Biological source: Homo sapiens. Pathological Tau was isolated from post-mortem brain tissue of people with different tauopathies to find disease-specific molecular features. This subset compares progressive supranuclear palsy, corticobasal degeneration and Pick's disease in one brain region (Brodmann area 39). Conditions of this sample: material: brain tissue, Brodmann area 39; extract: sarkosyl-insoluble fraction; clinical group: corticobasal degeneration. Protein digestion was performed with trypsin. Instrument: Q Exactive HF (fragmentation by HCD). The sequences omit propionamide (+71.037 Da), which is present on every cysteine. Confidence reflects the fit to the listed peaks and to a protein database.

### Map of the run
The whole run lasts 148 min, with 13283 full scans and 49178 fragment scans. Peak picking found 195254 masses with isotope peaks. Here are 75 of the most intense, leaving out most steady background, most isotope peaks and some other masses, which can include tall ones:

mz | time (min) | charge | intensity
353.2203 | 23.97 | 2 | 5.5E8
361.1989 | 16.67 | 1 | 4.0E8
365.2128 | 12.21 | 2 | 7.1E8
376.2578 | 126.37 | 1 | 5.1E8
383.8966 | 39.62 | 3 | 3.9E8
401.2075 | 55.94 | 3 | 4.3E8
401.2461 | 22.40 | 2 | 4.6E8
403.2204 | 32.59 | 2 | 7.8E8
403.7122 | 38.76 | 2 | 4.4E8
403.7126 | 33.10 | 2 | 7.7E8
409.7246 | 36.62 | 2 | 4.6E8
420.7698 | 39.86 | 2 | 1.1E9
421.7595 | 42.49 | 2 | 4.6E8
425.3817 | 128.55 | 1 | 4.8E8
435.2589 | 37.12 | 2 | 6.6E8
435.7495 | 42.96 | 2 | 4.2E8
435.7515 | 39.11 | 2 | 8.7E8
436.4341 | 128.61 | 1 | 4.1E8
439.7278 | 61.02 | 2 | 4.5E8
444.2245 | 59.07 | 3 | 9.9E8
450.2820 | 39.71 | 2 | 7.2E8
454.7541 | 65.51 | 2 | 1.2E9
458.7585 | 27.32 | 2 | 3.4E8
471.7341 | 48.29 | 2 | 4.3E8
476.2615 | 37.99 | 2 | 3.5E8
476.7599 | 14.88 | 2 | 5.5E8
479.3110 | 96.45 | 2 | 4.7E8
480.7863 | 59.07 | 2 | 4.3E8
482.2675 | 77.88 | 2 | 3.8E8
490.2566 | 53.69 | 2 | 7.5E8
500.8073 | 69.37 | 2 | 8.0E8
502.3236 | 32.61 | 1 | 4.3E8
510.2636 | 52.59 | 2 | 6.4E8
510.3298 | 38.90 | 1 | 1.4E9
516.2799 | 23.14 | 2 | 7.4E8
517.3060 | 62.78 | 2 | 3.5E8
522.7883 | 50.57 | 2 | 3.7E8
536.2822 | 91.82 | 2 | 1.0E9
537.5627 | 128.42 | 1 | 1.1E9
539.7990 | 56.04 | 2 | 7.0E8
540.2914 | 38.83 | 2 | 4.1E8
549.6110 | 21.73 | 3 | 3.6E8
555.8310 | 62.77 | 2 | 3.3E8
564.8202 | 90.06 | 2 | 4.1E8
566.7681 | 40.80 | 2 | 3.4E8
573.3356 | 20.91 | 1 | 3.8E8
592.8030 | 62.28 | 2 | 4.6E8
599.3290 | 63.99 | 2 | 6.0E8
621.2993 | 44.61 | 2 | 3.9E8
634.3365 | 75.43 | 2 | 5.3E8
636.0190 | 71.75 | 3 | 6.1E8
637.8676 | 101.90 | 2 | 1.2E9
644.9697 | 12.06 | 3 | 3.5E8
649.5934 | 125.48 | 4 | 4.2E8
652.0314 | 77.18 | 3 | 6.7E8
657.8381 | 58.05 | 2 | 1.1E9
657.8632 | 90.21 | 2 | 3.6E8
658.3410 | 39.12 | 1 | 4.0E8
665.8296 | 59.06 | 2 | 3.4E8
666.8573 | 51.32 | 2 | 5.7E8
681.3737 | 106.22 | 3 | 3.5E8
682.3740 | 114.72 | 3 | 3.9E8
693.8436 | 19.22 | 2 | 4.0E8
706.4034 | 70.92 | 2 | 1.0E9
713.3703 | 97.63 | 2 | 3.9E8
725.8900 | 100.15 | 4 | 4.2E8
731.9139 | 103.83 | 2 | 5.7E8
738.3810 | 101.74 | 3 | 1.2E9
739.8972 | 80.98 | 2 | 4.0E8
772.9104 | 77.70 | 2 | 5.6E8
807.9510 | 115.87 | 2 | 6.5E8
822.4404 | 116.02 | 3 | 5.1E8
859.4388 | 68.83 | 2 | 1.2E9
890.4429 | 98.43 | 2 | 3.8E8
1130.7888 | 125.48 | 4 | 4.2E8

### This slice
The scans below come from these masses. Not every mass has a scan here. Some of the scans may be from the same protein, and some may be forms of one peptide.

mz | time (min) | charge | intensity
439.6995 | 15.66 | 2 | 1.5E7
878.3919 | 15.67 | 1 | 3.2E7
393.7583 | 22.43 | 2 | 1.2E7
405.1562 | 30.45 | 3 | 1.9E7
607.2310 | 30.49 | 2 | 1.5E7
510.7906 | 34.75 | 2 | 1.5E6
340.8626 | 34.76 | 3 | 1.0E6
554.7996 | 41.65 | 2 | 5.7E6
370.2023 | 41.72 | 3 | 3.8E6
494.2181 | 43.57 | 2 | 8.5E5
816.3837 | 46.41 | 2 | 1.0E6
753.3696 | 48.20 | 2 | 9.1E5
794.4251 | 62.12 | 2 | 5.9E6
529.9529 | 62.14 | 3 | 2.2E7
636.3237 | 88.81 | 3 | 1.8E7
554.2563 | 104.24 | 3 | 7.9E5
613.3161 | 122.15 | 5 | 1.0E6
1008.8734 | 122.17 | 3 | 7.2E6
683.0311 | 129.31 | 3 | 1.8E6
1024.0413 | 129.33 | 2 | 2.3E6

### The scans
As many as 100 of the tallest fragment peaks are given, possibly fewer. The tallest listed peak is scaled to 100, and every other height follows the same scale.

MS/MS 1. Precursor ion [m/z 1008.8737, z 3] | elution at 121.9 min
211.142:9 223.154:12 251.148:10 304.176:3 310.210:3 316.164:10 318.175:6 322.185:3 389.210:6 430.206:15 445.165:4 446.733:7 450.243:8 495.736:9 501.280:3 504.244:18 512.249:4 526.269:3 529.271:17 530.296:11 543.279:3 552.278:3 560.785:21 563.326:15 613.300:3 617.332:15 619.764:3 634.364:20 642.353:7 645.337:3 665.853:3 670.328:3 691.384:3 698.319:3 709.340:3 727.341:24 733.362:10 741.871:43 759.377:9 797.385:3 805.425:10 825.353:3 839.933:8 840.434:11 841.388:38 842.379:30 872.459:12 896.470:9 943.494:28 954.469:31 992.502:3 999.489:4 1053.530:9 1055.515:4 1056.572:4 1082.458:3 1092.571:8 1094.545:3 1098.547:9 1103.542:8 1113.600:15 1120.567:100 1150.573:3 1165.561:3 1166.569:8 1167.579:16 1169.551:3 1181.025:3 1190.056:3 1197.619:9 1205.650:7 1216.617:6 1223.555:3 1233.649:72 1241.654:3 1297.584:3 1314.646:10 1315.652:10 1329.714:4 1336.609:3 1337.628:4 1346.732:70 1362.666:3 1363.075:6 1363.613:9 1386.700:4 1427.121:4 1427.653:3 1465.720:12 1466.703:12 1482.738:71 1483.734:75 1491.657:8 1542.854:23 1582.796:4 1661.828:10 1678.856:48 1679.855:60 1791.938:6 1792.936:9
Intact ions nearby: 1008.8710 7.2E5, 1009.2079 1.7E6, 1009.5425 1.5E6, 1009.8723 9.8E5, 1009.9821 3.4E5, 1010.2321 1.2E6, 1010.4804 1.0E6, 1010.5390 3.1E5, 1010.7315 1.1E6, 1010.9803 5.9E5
Peak identities: 211.142 internal LP; 223.154 a2; 251.148 b2; 304.176 b3-H2O; 310.210 internal LPV; 316.164 internal PAF; 318.175 y3; 322.185 b3; 389.210 y4; 430.206 internal PAFN; 446.733 b9^2+; 450.243 b4; 495.736 b10-NH3^2+; 504.244 b10^2+; 526.269 y5; 529.271 internal PAFNV; 552.278 b11-NH3^2+; 560.785 b11^2+; 563.326 b5; 613.300 y6; 617.332 b12^2+; 634.364 b6; 642.353 internal PAFNVI; 670.328 y7; 691.384 b7; 727.341 y8; 733.362 y15-NH3^2+; 741.871 y15^2+; 805.425 b8; 839.933 y17^2+; 840.434 y17^2+ iso1; 841.388 y9; 896.470 y18^2+; 954.469 y10; 1053.530 y11; 1092.571 a11; 1103.542 b11-NH3; 1120.567 b11; 1167.579 y12; 1205.650 a12; 1216.617 b12-NH3; 1233.649 b12; 1241.654 b25-NH3^2+; 1314.646 y13; 1315.652 y13 iso1; 1329.714 b13-NH3; 1346.732 b13; 1465.720 y15-NH3; 1482.738 y15; 1483.734 y15 iso1; 1542.854 b15; 1661.828 y17-NH3; 1678.856 y17; 1679.855 y17 iso1; 1791.938 y18; 1792.936 y18 iso1
Call: HIAQLAGNSDLILPVPAFNVINGGSHAGNK (prob. 99%)
From: Gamma-enolase (ENO2, P09104)

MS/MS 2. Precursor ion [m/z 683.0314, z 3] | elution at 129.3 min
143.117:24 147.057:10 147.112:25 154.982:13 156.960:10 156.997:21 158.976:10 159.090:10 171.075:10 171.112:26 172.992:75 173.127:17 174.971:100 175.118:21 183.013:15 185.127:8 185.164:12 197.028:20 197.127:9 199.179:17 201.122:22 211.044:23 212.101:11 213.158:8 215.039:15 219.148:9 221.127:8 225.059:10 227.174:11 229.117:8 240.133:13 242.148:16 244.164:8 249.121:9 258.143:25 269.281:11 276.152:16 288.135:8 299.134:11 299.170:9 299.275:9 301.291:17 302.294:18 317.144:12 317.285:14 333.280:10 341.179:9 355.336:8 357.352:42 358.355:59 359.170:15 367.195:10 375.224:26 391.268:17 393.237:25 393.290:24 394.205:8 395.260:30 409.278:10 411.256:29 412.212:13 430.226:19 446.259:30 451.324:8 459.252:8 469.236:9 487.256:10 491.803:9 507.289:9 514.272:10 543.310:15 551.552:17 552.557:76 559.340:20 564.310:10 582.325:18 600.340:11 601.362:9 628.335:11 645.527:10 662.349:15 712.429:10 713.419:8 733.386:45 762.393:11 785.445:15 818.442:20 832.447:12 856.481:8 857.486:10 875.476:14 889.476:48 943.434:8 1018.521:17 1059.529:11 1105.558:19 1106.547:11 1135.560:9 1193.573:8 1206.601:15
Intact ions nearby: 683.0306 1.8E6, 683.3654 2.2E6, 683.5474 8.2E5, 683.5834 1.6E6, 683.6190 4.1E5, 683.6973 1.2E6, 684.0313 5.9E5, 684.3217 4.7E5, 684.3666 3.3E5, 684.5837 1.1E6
Peak identities: 143.117 a2; 147.112 y1; 171.112 b2; 240.133 b3-H2O; 242.148 internal AIG; 258.143 b3; 276.152 y2; 299.134 internal QTS-H2O; 299.170 internal GIQ; 317.144 internal QTS; 341.179 b4-H2O; 359.170 internal CLA; 367.195 y6^2+; 375.224 y3; 412.212 b5-H2O; 430.226 b5; 446.259 y4; 543.310 b6; 559.340 y5; 582.325 b7-H2O; 600.340 b7; 713.419 b8; 733.386 y6; 832.447 y7; 889.476 y8; 1018.521 y9; 1105.558 y10; 1206.601 y11
Call: LGSTAIGIQTSEGVCLAVEK (prob. 99%)
From: Proteasome subunit alpha type-5 (PSMA5, P28066)

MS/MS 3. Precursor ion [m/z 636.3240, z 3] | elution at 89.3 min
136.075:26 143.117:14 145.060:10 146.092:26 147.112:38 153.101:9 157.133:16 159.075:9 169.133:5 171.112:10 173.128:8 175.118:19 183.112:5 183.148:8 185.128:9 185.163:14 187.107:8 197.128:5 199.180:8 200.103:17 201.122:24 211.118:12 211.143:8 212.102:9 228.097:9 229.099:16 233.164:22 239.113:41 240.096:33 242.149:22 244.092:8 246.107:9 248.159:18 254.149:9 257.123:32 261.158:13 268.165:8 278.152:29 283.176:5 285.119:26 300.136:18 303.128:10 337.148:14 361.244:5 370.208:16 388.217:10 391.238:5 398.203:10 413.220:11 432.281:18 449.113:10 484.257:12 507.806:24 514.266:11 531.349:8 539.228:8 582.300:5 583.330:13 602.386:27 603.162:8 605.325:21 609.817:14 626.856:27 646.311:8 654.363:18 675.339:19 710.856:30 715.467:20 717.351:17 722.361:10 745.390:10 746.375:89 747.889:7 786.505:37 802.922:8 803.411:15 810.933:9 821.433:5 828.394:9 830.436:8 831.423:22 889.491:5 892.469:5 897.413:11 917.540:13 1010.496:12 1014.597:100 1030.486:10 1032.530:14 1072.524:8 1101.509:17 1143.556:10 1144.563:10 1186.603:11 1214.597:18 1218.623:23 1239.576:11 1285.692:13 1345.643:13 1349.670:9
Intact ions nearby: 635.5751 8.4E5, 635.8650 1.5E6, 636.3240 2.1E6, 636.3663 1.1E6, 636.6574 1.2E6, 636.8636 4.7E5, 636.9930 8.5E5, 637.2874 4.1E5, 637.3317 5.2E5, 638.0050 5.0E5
Peak identities: 145.060 b2; 147.112 y1; 228.097 b3-H2O; 242.149 internal GIA; 246.107 b3; 278.152 y2; 285.119 b4-H2O; 303.128 b4; 391.238 y3; 398.203 b5-H2O; 609.817 y10^2+; 675.339 y11^2+; 710.856 y12^2+; 745.390 y6; 746.375 y13^2+; 802.922 y14^2+; 831.423 y15^2+; 1032.530 y8; 1144.563 b12-H2O; 1218.623 y10; 1349.670 y11
Call: SGTGIAAMSVMRPEQIMK (prob. 99%)
From: V-type proton ATPase 16 kDa proteolipid subunit c (ATP6V0C, P27449)
Probable co-eluting peptide: QQPMALAVALTK (2+, m/z 635.87): 248.159 y2; 257.123 b2; 361.244 y3; 432.281 y4; 531.349 y5; 602.386 y6; 715.467 y7; 786.505 y8; 917.540 y9; 1014.597 y10

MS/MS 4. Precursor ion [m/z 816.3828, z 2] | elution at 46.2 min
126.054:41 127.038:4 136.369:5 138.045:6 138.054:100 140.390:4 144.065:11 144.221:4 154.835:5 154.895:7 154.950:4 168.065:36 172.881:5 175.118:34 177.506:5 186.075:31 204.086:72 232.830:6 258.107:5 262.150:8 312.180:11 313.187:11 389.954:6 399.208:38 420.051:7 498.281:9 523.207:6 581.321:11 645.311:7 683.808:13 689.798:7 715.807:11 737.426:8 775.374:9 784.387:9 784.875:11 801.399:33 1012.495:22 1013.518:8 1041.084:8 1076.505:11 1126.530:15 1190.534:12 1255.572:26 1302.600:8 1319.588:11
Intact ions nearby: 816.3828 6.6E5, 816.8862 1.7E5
Peak identities: 175.118 y1; 312.180 y2; 313.187 b3; 399.208 y3; 498.281 y4; 645.311 y5; 715.807 y12-NH3^2+; 784.387 y7-NH3; 801.399 y7; 1012.495 y9-CH4SO; 1076.505 y9; 1126.530 y10-CH4SO; 1190.534 y10; 1255.572 y11-CH4SO; 1302.600 b12-H2O; 1319.588 y11
Call: LAQENGW[Dioxidation]GVM[Oxidation]VSHR (prob. 90%)
From: Gamma-enolase (ENO2, P09104)

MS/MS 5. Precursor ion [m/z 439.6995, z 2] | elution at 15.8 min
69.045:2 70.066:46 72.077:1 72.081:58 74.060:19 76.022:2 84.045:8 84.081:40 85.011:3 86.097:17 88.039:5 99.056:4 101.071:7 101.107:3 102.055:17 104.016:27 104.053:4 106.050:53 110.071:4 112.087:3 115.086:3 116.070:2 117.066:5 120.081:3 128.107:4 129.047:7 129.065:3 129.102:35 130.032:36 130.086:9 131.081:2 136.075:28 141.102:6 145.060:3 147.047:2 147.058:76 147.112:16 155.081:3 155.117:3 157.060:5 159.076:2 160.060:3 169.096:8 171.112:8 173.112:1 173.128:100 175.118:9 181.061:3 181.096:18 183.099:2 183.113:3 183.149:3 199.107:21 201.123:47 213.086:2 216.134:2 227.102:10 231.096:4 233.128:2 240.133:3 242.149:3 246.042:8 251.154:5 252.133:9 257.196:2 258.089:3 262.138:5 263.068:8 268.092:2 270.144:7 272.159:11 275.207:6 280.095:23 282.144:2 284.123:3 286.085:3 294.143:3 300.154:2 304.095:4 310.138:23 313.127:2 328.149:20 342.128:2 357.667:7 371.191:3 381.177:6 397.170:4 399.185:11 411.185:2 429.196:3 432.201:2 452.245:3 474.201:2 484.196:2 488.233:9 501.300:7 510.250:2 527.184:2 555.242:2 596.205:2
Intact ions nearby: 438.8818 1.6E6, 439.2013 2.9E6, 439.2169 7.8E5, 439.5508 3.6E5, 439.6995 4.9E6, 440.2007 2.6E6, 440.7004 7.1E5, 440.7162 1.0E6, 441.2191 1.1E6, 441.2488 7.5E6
Peak identities: 70.066 immonium P; 72.081 immonium V; 74.060 a1; 84.045 immonium E-H2O; 88.039 y1-H2O; 102.055 immonium E; 106.050 y1; 173.128 a2; 183.113 b2-H2O; 201.123 b2; 252.133 internal APT-H2O; 270.144 internal APT; 272.159 b3; 280.095 y2; 310.138 internal PTE-H2O; 328.149 internal PTE; 399.185 internal APTE; 452.245 b5-H2O
Call: TVAPTECS (prob. 85%); anything else (prob. 15%)
From: Immunoglobulin lambda-1 light chain (P0DOX8) (or a close relative)

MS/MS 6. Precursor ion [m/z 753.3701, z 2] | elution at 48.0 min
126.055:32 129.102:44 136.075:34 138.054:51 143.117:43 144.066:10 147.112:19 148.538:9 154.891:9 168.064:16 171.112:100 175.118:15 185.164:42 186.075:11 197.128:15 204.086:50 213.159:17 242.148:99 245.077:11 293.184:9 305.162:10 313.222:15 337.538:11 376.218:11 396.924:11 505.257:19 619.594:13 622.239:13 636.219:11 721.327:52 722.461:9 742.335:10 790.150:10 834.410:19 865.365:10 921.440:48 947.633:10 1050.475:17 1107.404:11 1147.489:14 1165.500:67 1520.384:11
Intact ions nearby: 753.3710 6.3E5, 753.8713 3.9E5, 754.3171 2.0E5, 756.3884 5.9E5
Peak identities: 129.102 y1-H2O; 143.117 a2; 147.112 y1; 171.112 b2; 242.148 b3; 376.218 y3; 505.257 y4; 721.327 y6; 834.410 y7; 921.440 y8; 1050.475 y9; 1147.489 y10-H2O; 1165.500 y10
Call: LGAVDESLSEETQK (prob. 99%)
From: ERO1-like protein alpha (ERO1A, Q96HE7)

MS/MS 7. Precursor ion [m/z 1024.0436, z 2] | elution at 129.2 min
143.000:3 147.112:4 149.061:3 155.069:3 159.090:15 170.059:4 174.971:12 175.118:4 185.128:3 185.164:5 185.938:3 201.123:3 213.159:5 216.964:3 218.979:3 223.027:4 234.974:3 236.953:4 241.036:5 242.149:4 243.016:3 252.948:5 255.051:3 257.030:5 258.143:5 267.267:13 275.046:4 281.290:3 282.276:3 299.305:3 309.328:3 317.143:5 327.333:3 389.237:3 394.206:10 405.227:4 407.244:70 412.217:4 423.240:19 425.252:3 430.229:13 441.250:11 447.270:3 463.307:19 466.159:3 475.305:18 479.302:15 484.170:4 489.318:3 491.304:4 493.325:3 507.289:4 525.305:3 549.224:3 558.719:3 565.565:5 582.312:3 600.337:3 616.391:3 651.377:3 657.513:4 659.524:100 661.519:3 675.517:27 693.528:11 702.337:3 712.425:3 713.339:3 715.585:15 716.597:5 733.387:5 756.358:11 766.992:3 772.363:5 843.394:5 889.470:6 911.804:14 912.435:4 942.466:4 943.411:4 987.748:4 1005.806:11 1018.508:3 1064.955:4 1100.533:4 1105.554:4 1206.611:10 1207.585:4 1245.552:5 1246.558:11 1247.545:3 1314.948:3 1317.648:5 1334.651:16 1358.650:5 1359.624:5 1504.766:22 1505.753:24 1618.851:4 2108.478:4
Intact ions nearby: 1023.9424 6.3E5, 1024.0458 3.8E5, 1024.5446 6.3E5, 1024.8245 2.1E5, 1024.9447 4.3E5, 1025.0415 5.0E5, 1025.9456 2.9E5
Same neutral mass as scan 2, in a different charge state and at about the same time. Shared peaks include scan 2's b5, b7, y1, y6, y8, y9, y10 and y11.
Peak identities: 147.112 y1; 258.143 b3; 412.217 b5-H2O; 430.229 b5; 525.305 b6-H2O; 582.312 b7-H2O; 600.337 b7; 733.387 y6; 889.470 y8; 1018.508 y9; 1105.554 y10; 1206.611 y11; 1317.648 y12-NH3; 1334.651 y12; 1504.766 y14
Call: LGSTAIGIQTSEGVCLAVEK (prob. 90%)
From: Proteasome subunit alpha type-5 (PSMA5, P28066)

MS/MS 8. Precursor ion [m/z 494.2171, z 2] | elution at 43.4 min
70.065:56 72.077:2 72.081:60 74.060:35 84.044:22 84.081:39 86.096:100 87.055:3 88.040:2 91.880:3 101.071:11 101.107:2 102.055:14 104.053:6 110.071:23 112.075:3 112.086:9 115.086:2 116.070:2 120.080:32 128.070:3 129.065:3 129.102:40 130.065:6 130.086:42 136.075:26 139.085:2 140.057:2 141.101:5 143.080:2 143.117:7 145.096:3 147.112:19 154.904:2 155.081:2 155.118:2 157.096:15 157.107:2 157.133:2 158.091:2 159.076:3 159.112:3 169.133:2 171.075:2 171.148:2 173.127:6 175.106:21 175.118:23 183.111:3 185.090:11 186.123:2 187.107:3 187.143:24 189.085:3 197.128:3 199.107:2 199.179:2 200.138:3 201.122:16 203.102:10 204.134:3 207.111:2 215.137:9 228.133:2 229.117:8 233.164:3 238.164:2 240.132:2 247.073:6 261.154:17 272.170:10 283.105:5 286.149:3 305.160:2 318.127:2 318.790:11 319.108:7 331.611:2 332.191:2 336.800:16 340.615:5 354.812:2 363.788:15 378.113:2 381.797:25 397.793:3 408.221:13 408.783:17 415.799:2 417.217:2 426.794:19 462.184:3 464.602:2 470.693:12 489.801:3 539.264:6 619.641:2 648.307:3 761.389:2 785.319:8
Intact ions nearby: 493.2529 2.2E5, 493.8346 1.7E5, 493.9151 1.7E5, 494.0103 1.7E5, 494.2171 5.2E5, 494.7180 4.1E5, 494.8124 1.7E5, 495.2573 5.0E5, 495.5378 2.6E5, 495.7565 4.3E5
Peak identities: 74.060 a1; 84.081 immonium K-NH3; 88.040 immonium D; 101.107 immonium K; 104.053 immonium M; 120.080 immonium F; 129.102 y1-H2O; 130.086 y1-NH3; 147.112 y1; 175.106 a2; 185.090 b2-H2O; 186.123 y2-H2O; 187.107 y2-NH3; 203.102 b2; 204.134 y2; 261.154 y3; 318.127 b3; 378.113 internal DMM; 408.221 y4; 539.264 y5; 785.319 y7
Call: TTDMMFGGK (prob. 99%)
From: Adenosylhomocysteinase 3 (AHCYL2, Q96HN2)

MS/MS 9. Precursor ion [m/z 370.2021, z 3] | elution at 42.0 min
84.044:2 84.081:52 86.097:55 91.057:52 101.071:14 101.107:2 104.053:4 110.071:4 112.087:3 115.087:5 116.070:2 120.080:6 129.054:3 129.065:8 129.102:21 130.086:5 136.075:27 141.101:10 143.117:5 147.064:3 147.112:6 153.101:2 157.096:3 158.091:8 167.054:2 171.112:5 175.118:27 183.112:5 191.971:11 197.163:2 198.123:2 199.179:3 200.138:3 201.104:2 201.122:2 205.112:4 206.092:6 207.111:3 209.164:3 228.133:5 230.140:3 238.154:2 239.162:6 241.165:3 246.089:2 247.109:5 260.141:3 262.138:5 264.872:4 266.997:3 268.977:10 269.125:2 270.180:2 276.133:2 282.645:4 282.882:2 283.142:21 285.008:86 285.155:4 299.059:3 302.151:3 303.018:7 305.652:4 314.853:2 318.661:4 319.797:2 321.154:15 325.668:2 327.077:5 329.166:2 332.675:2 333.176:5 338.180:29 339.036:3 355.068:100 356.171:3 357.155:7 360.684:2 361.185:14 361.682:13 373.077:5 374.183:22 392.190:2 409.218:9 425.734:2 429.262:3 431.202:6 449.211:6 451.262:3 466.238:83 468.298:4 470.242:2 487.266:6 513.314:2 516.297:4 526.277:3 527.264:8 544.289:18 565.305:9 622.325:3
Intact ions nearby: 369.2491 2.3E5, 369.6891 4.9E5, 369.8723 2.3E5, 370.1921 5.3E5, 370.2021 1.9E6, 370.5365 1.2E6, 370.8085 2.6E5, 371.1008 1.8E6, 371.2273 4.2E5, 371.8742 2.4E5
Peak identities: 84.081 immonium K-NH3; 86.097 immonium L/I; 101.107 a1; 104.053 immonium M; 112.087 immonium R-NH3; 136.075 immonium Y; 158.091 y1-NH3; 175.118 y1; 205.112 y3^2+; 228.133 internal VGA; 260.141 b2; 270.180 internal LGV; 285.155 internal NLG; 321.154 y2-NH3; 338.180 y2; 356.171 b3-H2O; 357.155 b3-NH3; 374.183 b3; 392.190 y3-NH3; 409.218 y3; 449.211 y4-NH3; 466.238 y4; 470.242 b4-NH3; 487.266 b4; 516.297 a5; 526.277 b5-H2O; 527.264 b5-NH3; 544.289 b5; 565.305 y5; 622.325 y6
Call: KMNLGVGAYR (prob. 99%)
From: Aspartate aminotransferase, mitochondrial (GOT2, P00505)

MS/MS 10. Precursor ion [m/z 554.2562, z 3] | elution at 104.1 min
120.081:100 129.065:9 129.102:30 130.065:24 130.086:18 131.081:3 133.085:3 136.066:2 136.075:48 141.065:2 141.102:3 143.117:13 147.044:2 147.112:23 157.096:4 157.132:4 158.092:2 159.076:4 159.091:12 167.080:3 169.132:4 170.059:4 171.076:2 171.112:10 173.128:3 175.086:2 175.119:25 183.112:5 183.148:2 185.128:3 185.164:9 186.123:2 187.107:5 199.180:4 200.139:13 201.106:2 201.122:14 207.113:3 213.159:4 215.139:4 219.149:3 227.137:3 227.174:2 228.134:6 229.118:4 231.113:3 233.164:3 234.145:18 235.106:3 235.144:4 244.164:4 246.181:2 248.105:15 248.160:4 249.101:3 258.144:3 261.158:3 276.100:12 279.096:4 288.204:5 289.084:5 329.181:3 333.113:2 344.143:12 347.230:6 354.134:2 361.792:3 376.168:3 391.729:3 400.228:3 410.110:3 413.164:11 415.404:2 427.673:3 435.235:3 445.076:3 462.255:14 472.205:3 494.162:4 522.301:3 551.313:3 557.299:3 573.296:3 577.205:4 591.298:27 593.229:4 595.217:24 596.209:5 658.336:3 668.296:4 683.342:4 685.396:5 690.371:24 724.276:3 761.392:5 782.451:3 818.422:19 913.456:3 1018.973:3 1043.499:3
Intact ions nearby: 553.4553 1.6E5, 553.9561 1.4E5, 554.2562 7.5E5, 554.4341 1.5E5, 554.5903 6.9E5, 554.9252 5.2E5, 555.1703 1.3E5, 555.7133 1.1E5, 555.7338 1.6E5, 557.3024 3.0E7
Peak identities: 120.081 immonium F; 129.065 internal GA; 129.102 y1-H2O; 130.086 y1-NH3; 131.081 internal TG-CO; 141.065 internal TG-H2O; 143.117 internal AV-CO; 147.112 y1; 159.076 internal TG; 171.112 internal AV; 173.128 internal IS-CO; 183.112 internal IS-H2O; 201.122 internal IS; 228.134 internal GAV; 229.118 internal VE; 234.145 y2; 248.105 a2; 276.100 b2; 329.181 internal TGAV; 344.143 internal VED; 347.230 y3; 462.255 y4; 577.205 b5-H2O; 591.298 y5; 595.217 b5; 690.371 y6; 724.276 b6-H2O; 761.392 y7; 818.422 y8
Call: TCGFDFTGAVEDISK (prob. 99%)
From: Aspartate aminotransferase, mitochondrial (GOT2, P00505)

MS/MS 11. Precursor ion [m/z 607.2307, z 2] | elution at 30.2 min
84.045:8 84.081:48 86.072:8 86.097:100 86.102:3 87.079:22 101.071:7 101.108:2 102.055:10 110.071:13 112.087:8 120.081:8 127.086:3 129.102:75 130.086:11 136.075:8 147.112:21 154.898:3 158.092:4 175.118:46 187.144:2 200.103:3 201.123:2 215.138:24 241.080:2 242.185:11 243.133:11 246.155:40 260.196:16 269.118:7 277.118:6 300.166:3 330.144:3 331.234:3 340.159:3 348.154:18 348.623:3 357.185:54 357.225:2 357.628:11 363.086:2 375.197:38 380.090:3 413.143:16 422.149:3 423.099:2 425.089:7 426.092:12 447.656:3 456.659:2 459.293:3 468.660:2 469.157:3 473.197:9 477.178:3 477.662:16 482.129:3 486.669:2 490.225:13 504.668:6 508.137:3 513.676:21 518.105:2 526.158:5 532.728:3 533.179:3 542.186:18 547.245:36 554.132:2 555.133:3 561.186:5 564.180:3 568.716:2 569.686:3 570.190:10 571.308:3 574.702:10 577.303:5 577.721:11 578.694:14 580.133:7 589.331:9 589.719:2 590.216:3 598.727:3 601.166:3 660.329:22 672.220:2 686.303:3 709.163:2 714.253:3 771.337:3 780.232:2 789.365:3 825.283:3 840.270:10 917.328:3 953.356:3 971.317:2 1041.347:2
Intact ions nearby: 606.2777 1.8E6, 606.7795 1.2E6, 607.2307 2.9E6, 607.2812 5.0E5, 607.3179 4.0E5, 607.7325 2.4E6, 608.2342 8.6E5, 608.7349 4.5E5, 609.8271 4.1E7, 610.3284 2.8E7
Peak identities: 84.045 immonium E-H2O; 86.097 immonium L/I; 102.055 immonium E; 112.087 immonium R-NH3; 158.092 y1-NH3; 175.118 y1; 215.138 a2; 243.133 b2; 246.155 y2; 357.185 y3-H2O; 375.197 y3; 425.089 b3; 473.197 y4-NH3; 490.225 y4; 547.245 y5; 554.132 b4; 660.329 y6; 789.365 y7; 971.317 y8
Call: IEEELGDEAR with an iron(III) ion in place of three protons (+52.911 Da); the site is not settled (prob. 90%)
From: Gamma-enolase (ENO2, P09104)

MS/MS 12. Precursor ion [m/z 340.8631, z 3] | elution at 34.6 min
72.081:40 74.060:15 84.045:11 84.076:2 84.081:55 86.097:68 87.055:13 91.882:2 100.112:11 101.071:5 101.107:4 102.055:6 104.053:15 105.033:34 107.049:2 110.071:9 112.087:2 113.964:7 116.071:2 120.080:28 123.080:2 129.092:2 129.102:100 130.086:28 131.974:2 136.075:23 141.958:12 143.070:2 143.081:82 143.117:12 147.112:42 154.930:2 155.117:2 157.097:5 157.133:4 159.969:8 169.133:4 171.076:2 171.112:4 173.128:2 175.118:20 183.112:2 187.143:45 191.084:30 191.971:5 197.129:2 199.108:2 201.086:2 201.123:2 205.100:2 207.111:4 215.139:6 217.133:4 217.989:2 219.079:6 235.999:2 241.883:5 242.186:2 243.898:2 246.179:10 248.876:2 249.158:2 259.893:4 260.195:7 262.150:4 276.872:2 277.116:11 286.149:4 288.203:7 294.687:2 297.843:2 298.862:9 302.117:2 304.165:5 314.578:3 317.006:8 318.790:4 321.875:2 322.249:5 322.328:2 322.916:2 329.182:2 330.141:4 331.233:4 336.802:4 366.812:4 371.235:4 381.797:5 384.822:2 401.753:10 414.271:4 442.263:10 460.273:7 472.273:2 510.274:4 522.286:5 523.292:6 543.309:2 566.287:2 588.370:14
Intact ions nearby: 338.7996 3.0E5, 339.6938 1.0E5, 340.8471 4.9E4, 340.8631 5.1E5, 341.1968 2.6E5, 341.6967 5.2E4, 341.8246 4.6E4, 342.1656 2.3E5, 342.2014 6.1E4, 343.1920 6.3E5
Peak identities: 74.060 y1^2+; 84.045 immonium E-H2O; 84.081 immonium K-NH3; 86.097 immonium L/I; 101.107 immonium K; 102.055 immonium E; 104.053 immonium M; 129.102 y1-H2O; 130.086 y1-NH3; 147.112 y1; 191.084 a2; 219.079 b2; 242.186 y2-H2O; 260.195 y2; 294.687 y5^2+; 302.117 b3-H2O; 329.182 internal KEA; 331.233 y3; 401.753 y7^2+; 442.263 y4-H2O; 460.273 y4; 472.273 internal TLKE; 588.370 y5
Call: SMTLKEAIK (prob. 99%)
From: Proteasome subunit alpha type-5 (PSMA5, P28066)

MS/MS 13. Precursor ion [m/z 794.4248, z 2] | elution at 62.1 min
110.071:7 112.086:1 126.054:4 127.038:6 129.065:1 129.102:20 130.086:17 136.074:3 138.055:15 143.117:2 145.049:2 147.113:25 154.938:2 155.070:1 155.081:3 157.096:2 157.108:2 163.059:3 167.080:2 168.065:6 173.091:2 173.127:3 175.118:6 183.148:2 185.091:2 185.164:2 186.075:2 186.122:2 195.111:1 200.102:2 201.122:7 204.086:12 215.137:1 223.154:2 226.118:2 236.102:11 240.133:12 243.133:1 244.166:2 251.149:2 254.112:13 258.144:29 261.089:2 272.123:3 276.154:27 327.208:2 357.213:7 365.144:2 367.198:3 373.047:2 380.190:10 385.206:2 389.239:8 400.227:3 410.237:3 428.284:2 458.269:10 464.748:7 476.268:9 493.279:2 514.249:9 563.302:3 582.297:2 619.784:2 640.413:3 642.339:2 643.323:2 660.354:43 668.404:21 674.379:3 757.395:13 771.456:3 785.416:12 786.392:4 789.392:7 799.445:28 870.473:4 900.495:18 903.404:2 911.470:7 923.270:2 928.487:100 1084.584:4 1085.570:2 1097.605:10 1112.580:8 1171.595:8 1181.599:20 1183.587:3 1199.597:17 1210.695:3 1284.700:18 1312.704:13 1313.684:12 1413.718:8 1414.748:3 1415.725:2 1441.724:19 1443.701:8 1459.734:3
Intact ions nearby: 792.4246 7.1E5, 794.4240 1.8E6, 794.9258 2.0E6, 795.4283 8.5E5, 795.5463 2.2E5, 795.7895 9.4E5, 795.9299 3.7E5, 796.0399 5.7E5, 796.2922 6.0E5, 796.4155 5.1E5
Peak identities: 112.086 immonium R-NH3; 129.102 y1-H2O; 130.086 y1-NH3; 147.113 y1; 157.096 internal SP-CO; 167.080 internal SP-H2O; 173.127 internal SI-CO; 185.091 internal SP; 201.122 internal SI; 215.137 internal IT; 243.133 internal IE; 254.112 internal PSS-H2O; 258.144 y2-H2O; 261.089 internal ME; 272.123 internal PSS; 276.154 y2; 385.206 internal PSSI; 389.239 y3; 400.227 b7^2+; 458.269 b4; 464.748 b8^2+; 476.268 y4; 514.249 internal PSSIE; 563.302 y5; 640.413 a6; 642.339 y6-H2O; 643.323 y6-NH3; 660.354 y6; 668.404 b6; 771.456 a7; 785.416 prec-H2O^2+; 789.392 y7; 799.445 b7; 900.495 a8; 903.404 y8-NH3; 911.470 b8-NH3; 928.487 b8; 1084.584 a10; 1112.580 b10; 1181.599 b11-H2O; 1199.597 b11; 1284.700 a12; 1312.704 b12; 1413.718 y13-H2O; 1441.724 b13
Call: RITSPLMEPSSIEK (prob. 99%)
From: Proteasome subunit alpha type-5 (PSMA5, P28066)

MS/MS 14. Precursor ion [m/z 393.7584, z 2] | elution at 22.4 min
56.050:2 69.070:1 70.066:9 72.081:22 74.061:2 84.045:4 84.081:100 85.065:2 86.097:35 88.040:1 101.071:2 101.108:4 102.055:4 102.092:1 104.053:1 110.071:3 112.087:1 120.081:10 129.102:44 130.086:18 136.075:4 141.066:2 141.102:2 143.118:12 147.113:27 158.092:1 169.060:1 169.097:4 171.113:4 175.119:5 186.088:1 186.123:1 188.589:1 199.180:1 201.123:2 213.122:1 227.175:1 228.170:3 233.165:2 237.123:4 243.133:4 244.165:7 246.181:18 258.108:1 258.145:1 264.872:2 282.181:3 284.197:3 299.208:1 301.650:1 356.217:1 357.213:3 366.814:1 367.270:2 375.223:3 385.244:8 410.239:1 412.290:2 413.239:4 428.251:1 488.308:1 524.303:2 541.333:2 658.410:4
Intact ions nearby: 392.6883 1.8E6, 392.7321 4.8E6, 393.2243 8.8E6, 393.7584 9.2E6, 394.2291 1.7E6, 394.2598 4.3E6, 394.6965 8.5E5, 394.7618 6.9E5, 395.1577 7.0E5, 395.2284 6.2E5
Peak identities: 72.081 immonium V; 84.045 immonium E-H2O; 84.081 immonium K-NH3; 86.097 immonium L/I; 101.108 a1; 102.055 immonium E; 129.102 y1-H2O; 130.086 y1-NH3; 147.113 y1; 169.097 b2-NH3; 186.123 b2; 228.170 y2-H2O; 246.181 y2; 282.181 b3-NH3; 284.197 internal GLI; 299.208 b3; 356.217 internal LIE; 357.213 y3-H2O; 375.223 y3; 385.244 prec-NH3^2+; 412.290 b4; 413.239 internal GLIE; 488.308 y4; 524.303 b5-NH3; 541.333 b5; 658.410 y6
Call: KGLIEVK (prob. 99%)
From: Acetyl-CoA acetyltransferase, cytosolic (ACAT2, Q9BWD1)

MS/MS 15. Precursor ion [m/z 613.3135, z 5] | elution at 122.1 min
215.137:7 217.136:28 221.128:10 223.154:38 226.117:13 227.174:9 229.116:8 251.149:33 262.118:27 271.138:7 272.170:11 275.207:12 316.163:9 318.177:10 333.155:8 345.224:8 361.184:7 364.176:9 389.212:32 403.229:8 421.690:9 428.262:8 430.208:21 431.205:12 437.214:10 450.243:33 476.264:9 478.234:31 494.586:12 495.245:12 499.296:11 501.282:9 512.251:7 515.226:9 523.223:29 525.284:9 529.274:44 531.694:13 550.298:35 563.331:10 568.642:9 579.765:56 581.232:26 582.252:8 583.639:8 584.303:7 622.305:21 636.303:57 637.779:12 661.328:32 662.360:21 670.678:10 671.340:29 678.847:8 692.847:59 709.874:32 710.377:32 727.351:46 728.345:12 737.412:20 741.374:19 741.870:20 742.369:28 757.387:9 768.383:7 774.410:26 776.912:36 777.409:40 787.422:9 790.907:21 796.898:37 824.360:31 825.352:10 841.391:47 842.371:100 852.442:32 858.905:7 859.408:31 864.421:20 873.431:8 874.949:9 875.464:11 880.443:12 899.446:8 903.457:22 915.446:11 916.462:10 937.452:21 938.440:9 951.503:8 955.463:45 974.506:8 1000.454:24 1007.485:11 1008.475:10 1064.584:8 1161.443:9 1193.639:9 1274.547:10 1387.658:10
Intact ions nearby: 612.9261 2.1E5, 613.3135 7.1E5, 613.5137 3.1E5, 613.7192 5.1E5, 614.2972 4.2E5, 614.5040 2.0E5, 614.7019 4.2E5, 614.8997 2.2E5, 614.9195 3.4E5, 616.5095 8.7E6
Against scan 1, this peptide measures about 37.93 Da heavier. Recurring here: scan 1's b2, b4, b5, y3, y4, y8, y9 and y15^2+. Shifted by that mass, divided by the ion's charge: scan 1's b10^2+ to 523.223, b11^2+ to 579.765, b12^2+ to 636.303.
Peak identities: 223.154 a2; 251.149 b2; 316.163 internal PAF; 318.177 y3; 333.155 internal AFN; 361.184 internal FNV; 364.176 y8^2+; 389.212 y4; 430.208 internal PAFN; 450.243 b4; 523.223 b10^2+; 529.274 internal PAFNV; 563.331 b5; 579.765 b11^2+; 584.303 y12^2+; 636.303 b12^2+; 692.847 b13^2+; 727.351 y8; 741.374 b14^2+; 741.870 y15^2+; 742.369 y15^2+ iso1; 787.422 b8-H2O; 790.907 b15^2+; 824.360 y9-NH3; 841.391 y9; 874.949 b17^2+; 937.452 y10-NH3
Call: HIAQLAGNSDLILPVPAFNVINGGSHAGNK with a calcium ion in place of two protons (+37.947 Da); the site is not settled (prob. 90%)
From: Gamma-enolase (ENO2, P09104)

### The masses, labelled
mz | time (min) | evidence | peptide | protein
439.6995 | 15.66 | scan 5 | TVAPTECS | Immunoglobulin lambda-1 light chain (P0DOX8) (or a close relative)
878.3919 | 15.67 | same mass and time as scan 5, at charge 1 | TVAPTECS | Immunoglobulin lambda-1 light chain (P0DOX8) (or a close relative)
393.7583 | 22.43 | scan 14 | KGLIEVK | ACAT2
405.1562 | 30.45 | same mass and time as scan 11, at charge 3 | IEEELGDEAR + an iron(III) ion in place of three protons (+52.911 Da) (site open) | ENO2
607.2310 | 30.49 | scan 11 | IEEELGDEAR, carrying an iron(III) ion in place of three protons (+52.911 Da) at an undetermined site | ENO2
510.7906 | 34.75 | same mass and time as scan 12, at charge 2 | SMTLKEAIK | PSMA5
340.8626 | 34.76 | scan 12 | SMTLKEAIK | PSMA5
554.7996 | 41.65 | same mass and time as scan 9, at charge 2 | KMNLGVGAYR | GOT2
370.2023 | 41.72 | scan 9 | KMNLGVGAYR | GOT2
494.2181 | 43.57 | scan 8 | TTDMMFGGK | AHCYL2
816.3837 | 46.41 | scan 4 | LAQENGW[Dioxidation]GVM[Oxidation]VSHR | ENO2
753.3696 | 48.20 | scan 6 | LGAVDESLSEETQK | ERO1A
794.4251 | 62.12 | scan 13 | RITSPLMEPSSIEK | PSMA5
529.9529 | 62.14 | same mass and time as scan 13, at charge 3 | RITSPLMEPSSIEK | PSMA5
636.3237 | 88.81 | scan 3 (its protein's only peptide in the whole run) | SGTGIAAMSVMRPEQIMK | ATP6V0C (rests on one peptide)
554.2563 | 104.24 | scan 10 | TCGFDFTGAVEDISK | GOT2
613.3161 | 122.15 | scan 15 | HIAQLAGNSDLILPVPAFNVINGGSHAGNK and a calcium ion in place of two protons (+37.947 Da), position not fixed by the fragments | ENO2
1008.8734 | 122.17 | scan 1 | HIAQLAGNSDLILPVPAFNVINGGSHAGNK | ENO2
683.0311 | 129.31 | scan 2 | LGSTAIGIQTSEGVCLAVEK | PSMA5
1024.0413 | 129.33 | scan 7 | LGSTAIGIQTSEGVCLAVEK | PSMA5

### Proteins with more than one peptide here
- Scans 1, 4, 11 and 15: 3 peptides of Gamma-enolase (ENO2, P09104). These scans cover residues 133-162, 359-372 and 413-422 of its 434 residues.
- Scans 2, 7, 12 and 13: 3 peptides of Proteasome subunit alpha type-5 (PSMA5, P28066). These scans cover residues 33-66 and 188-196 of its 241 residues.
- Scans 9 and 10: 2 peptides of Aspartate aminotransferase, mitochondrial (GOT2, P00505). These scans cover residues 59-68 and 186-200 of its 430 residues.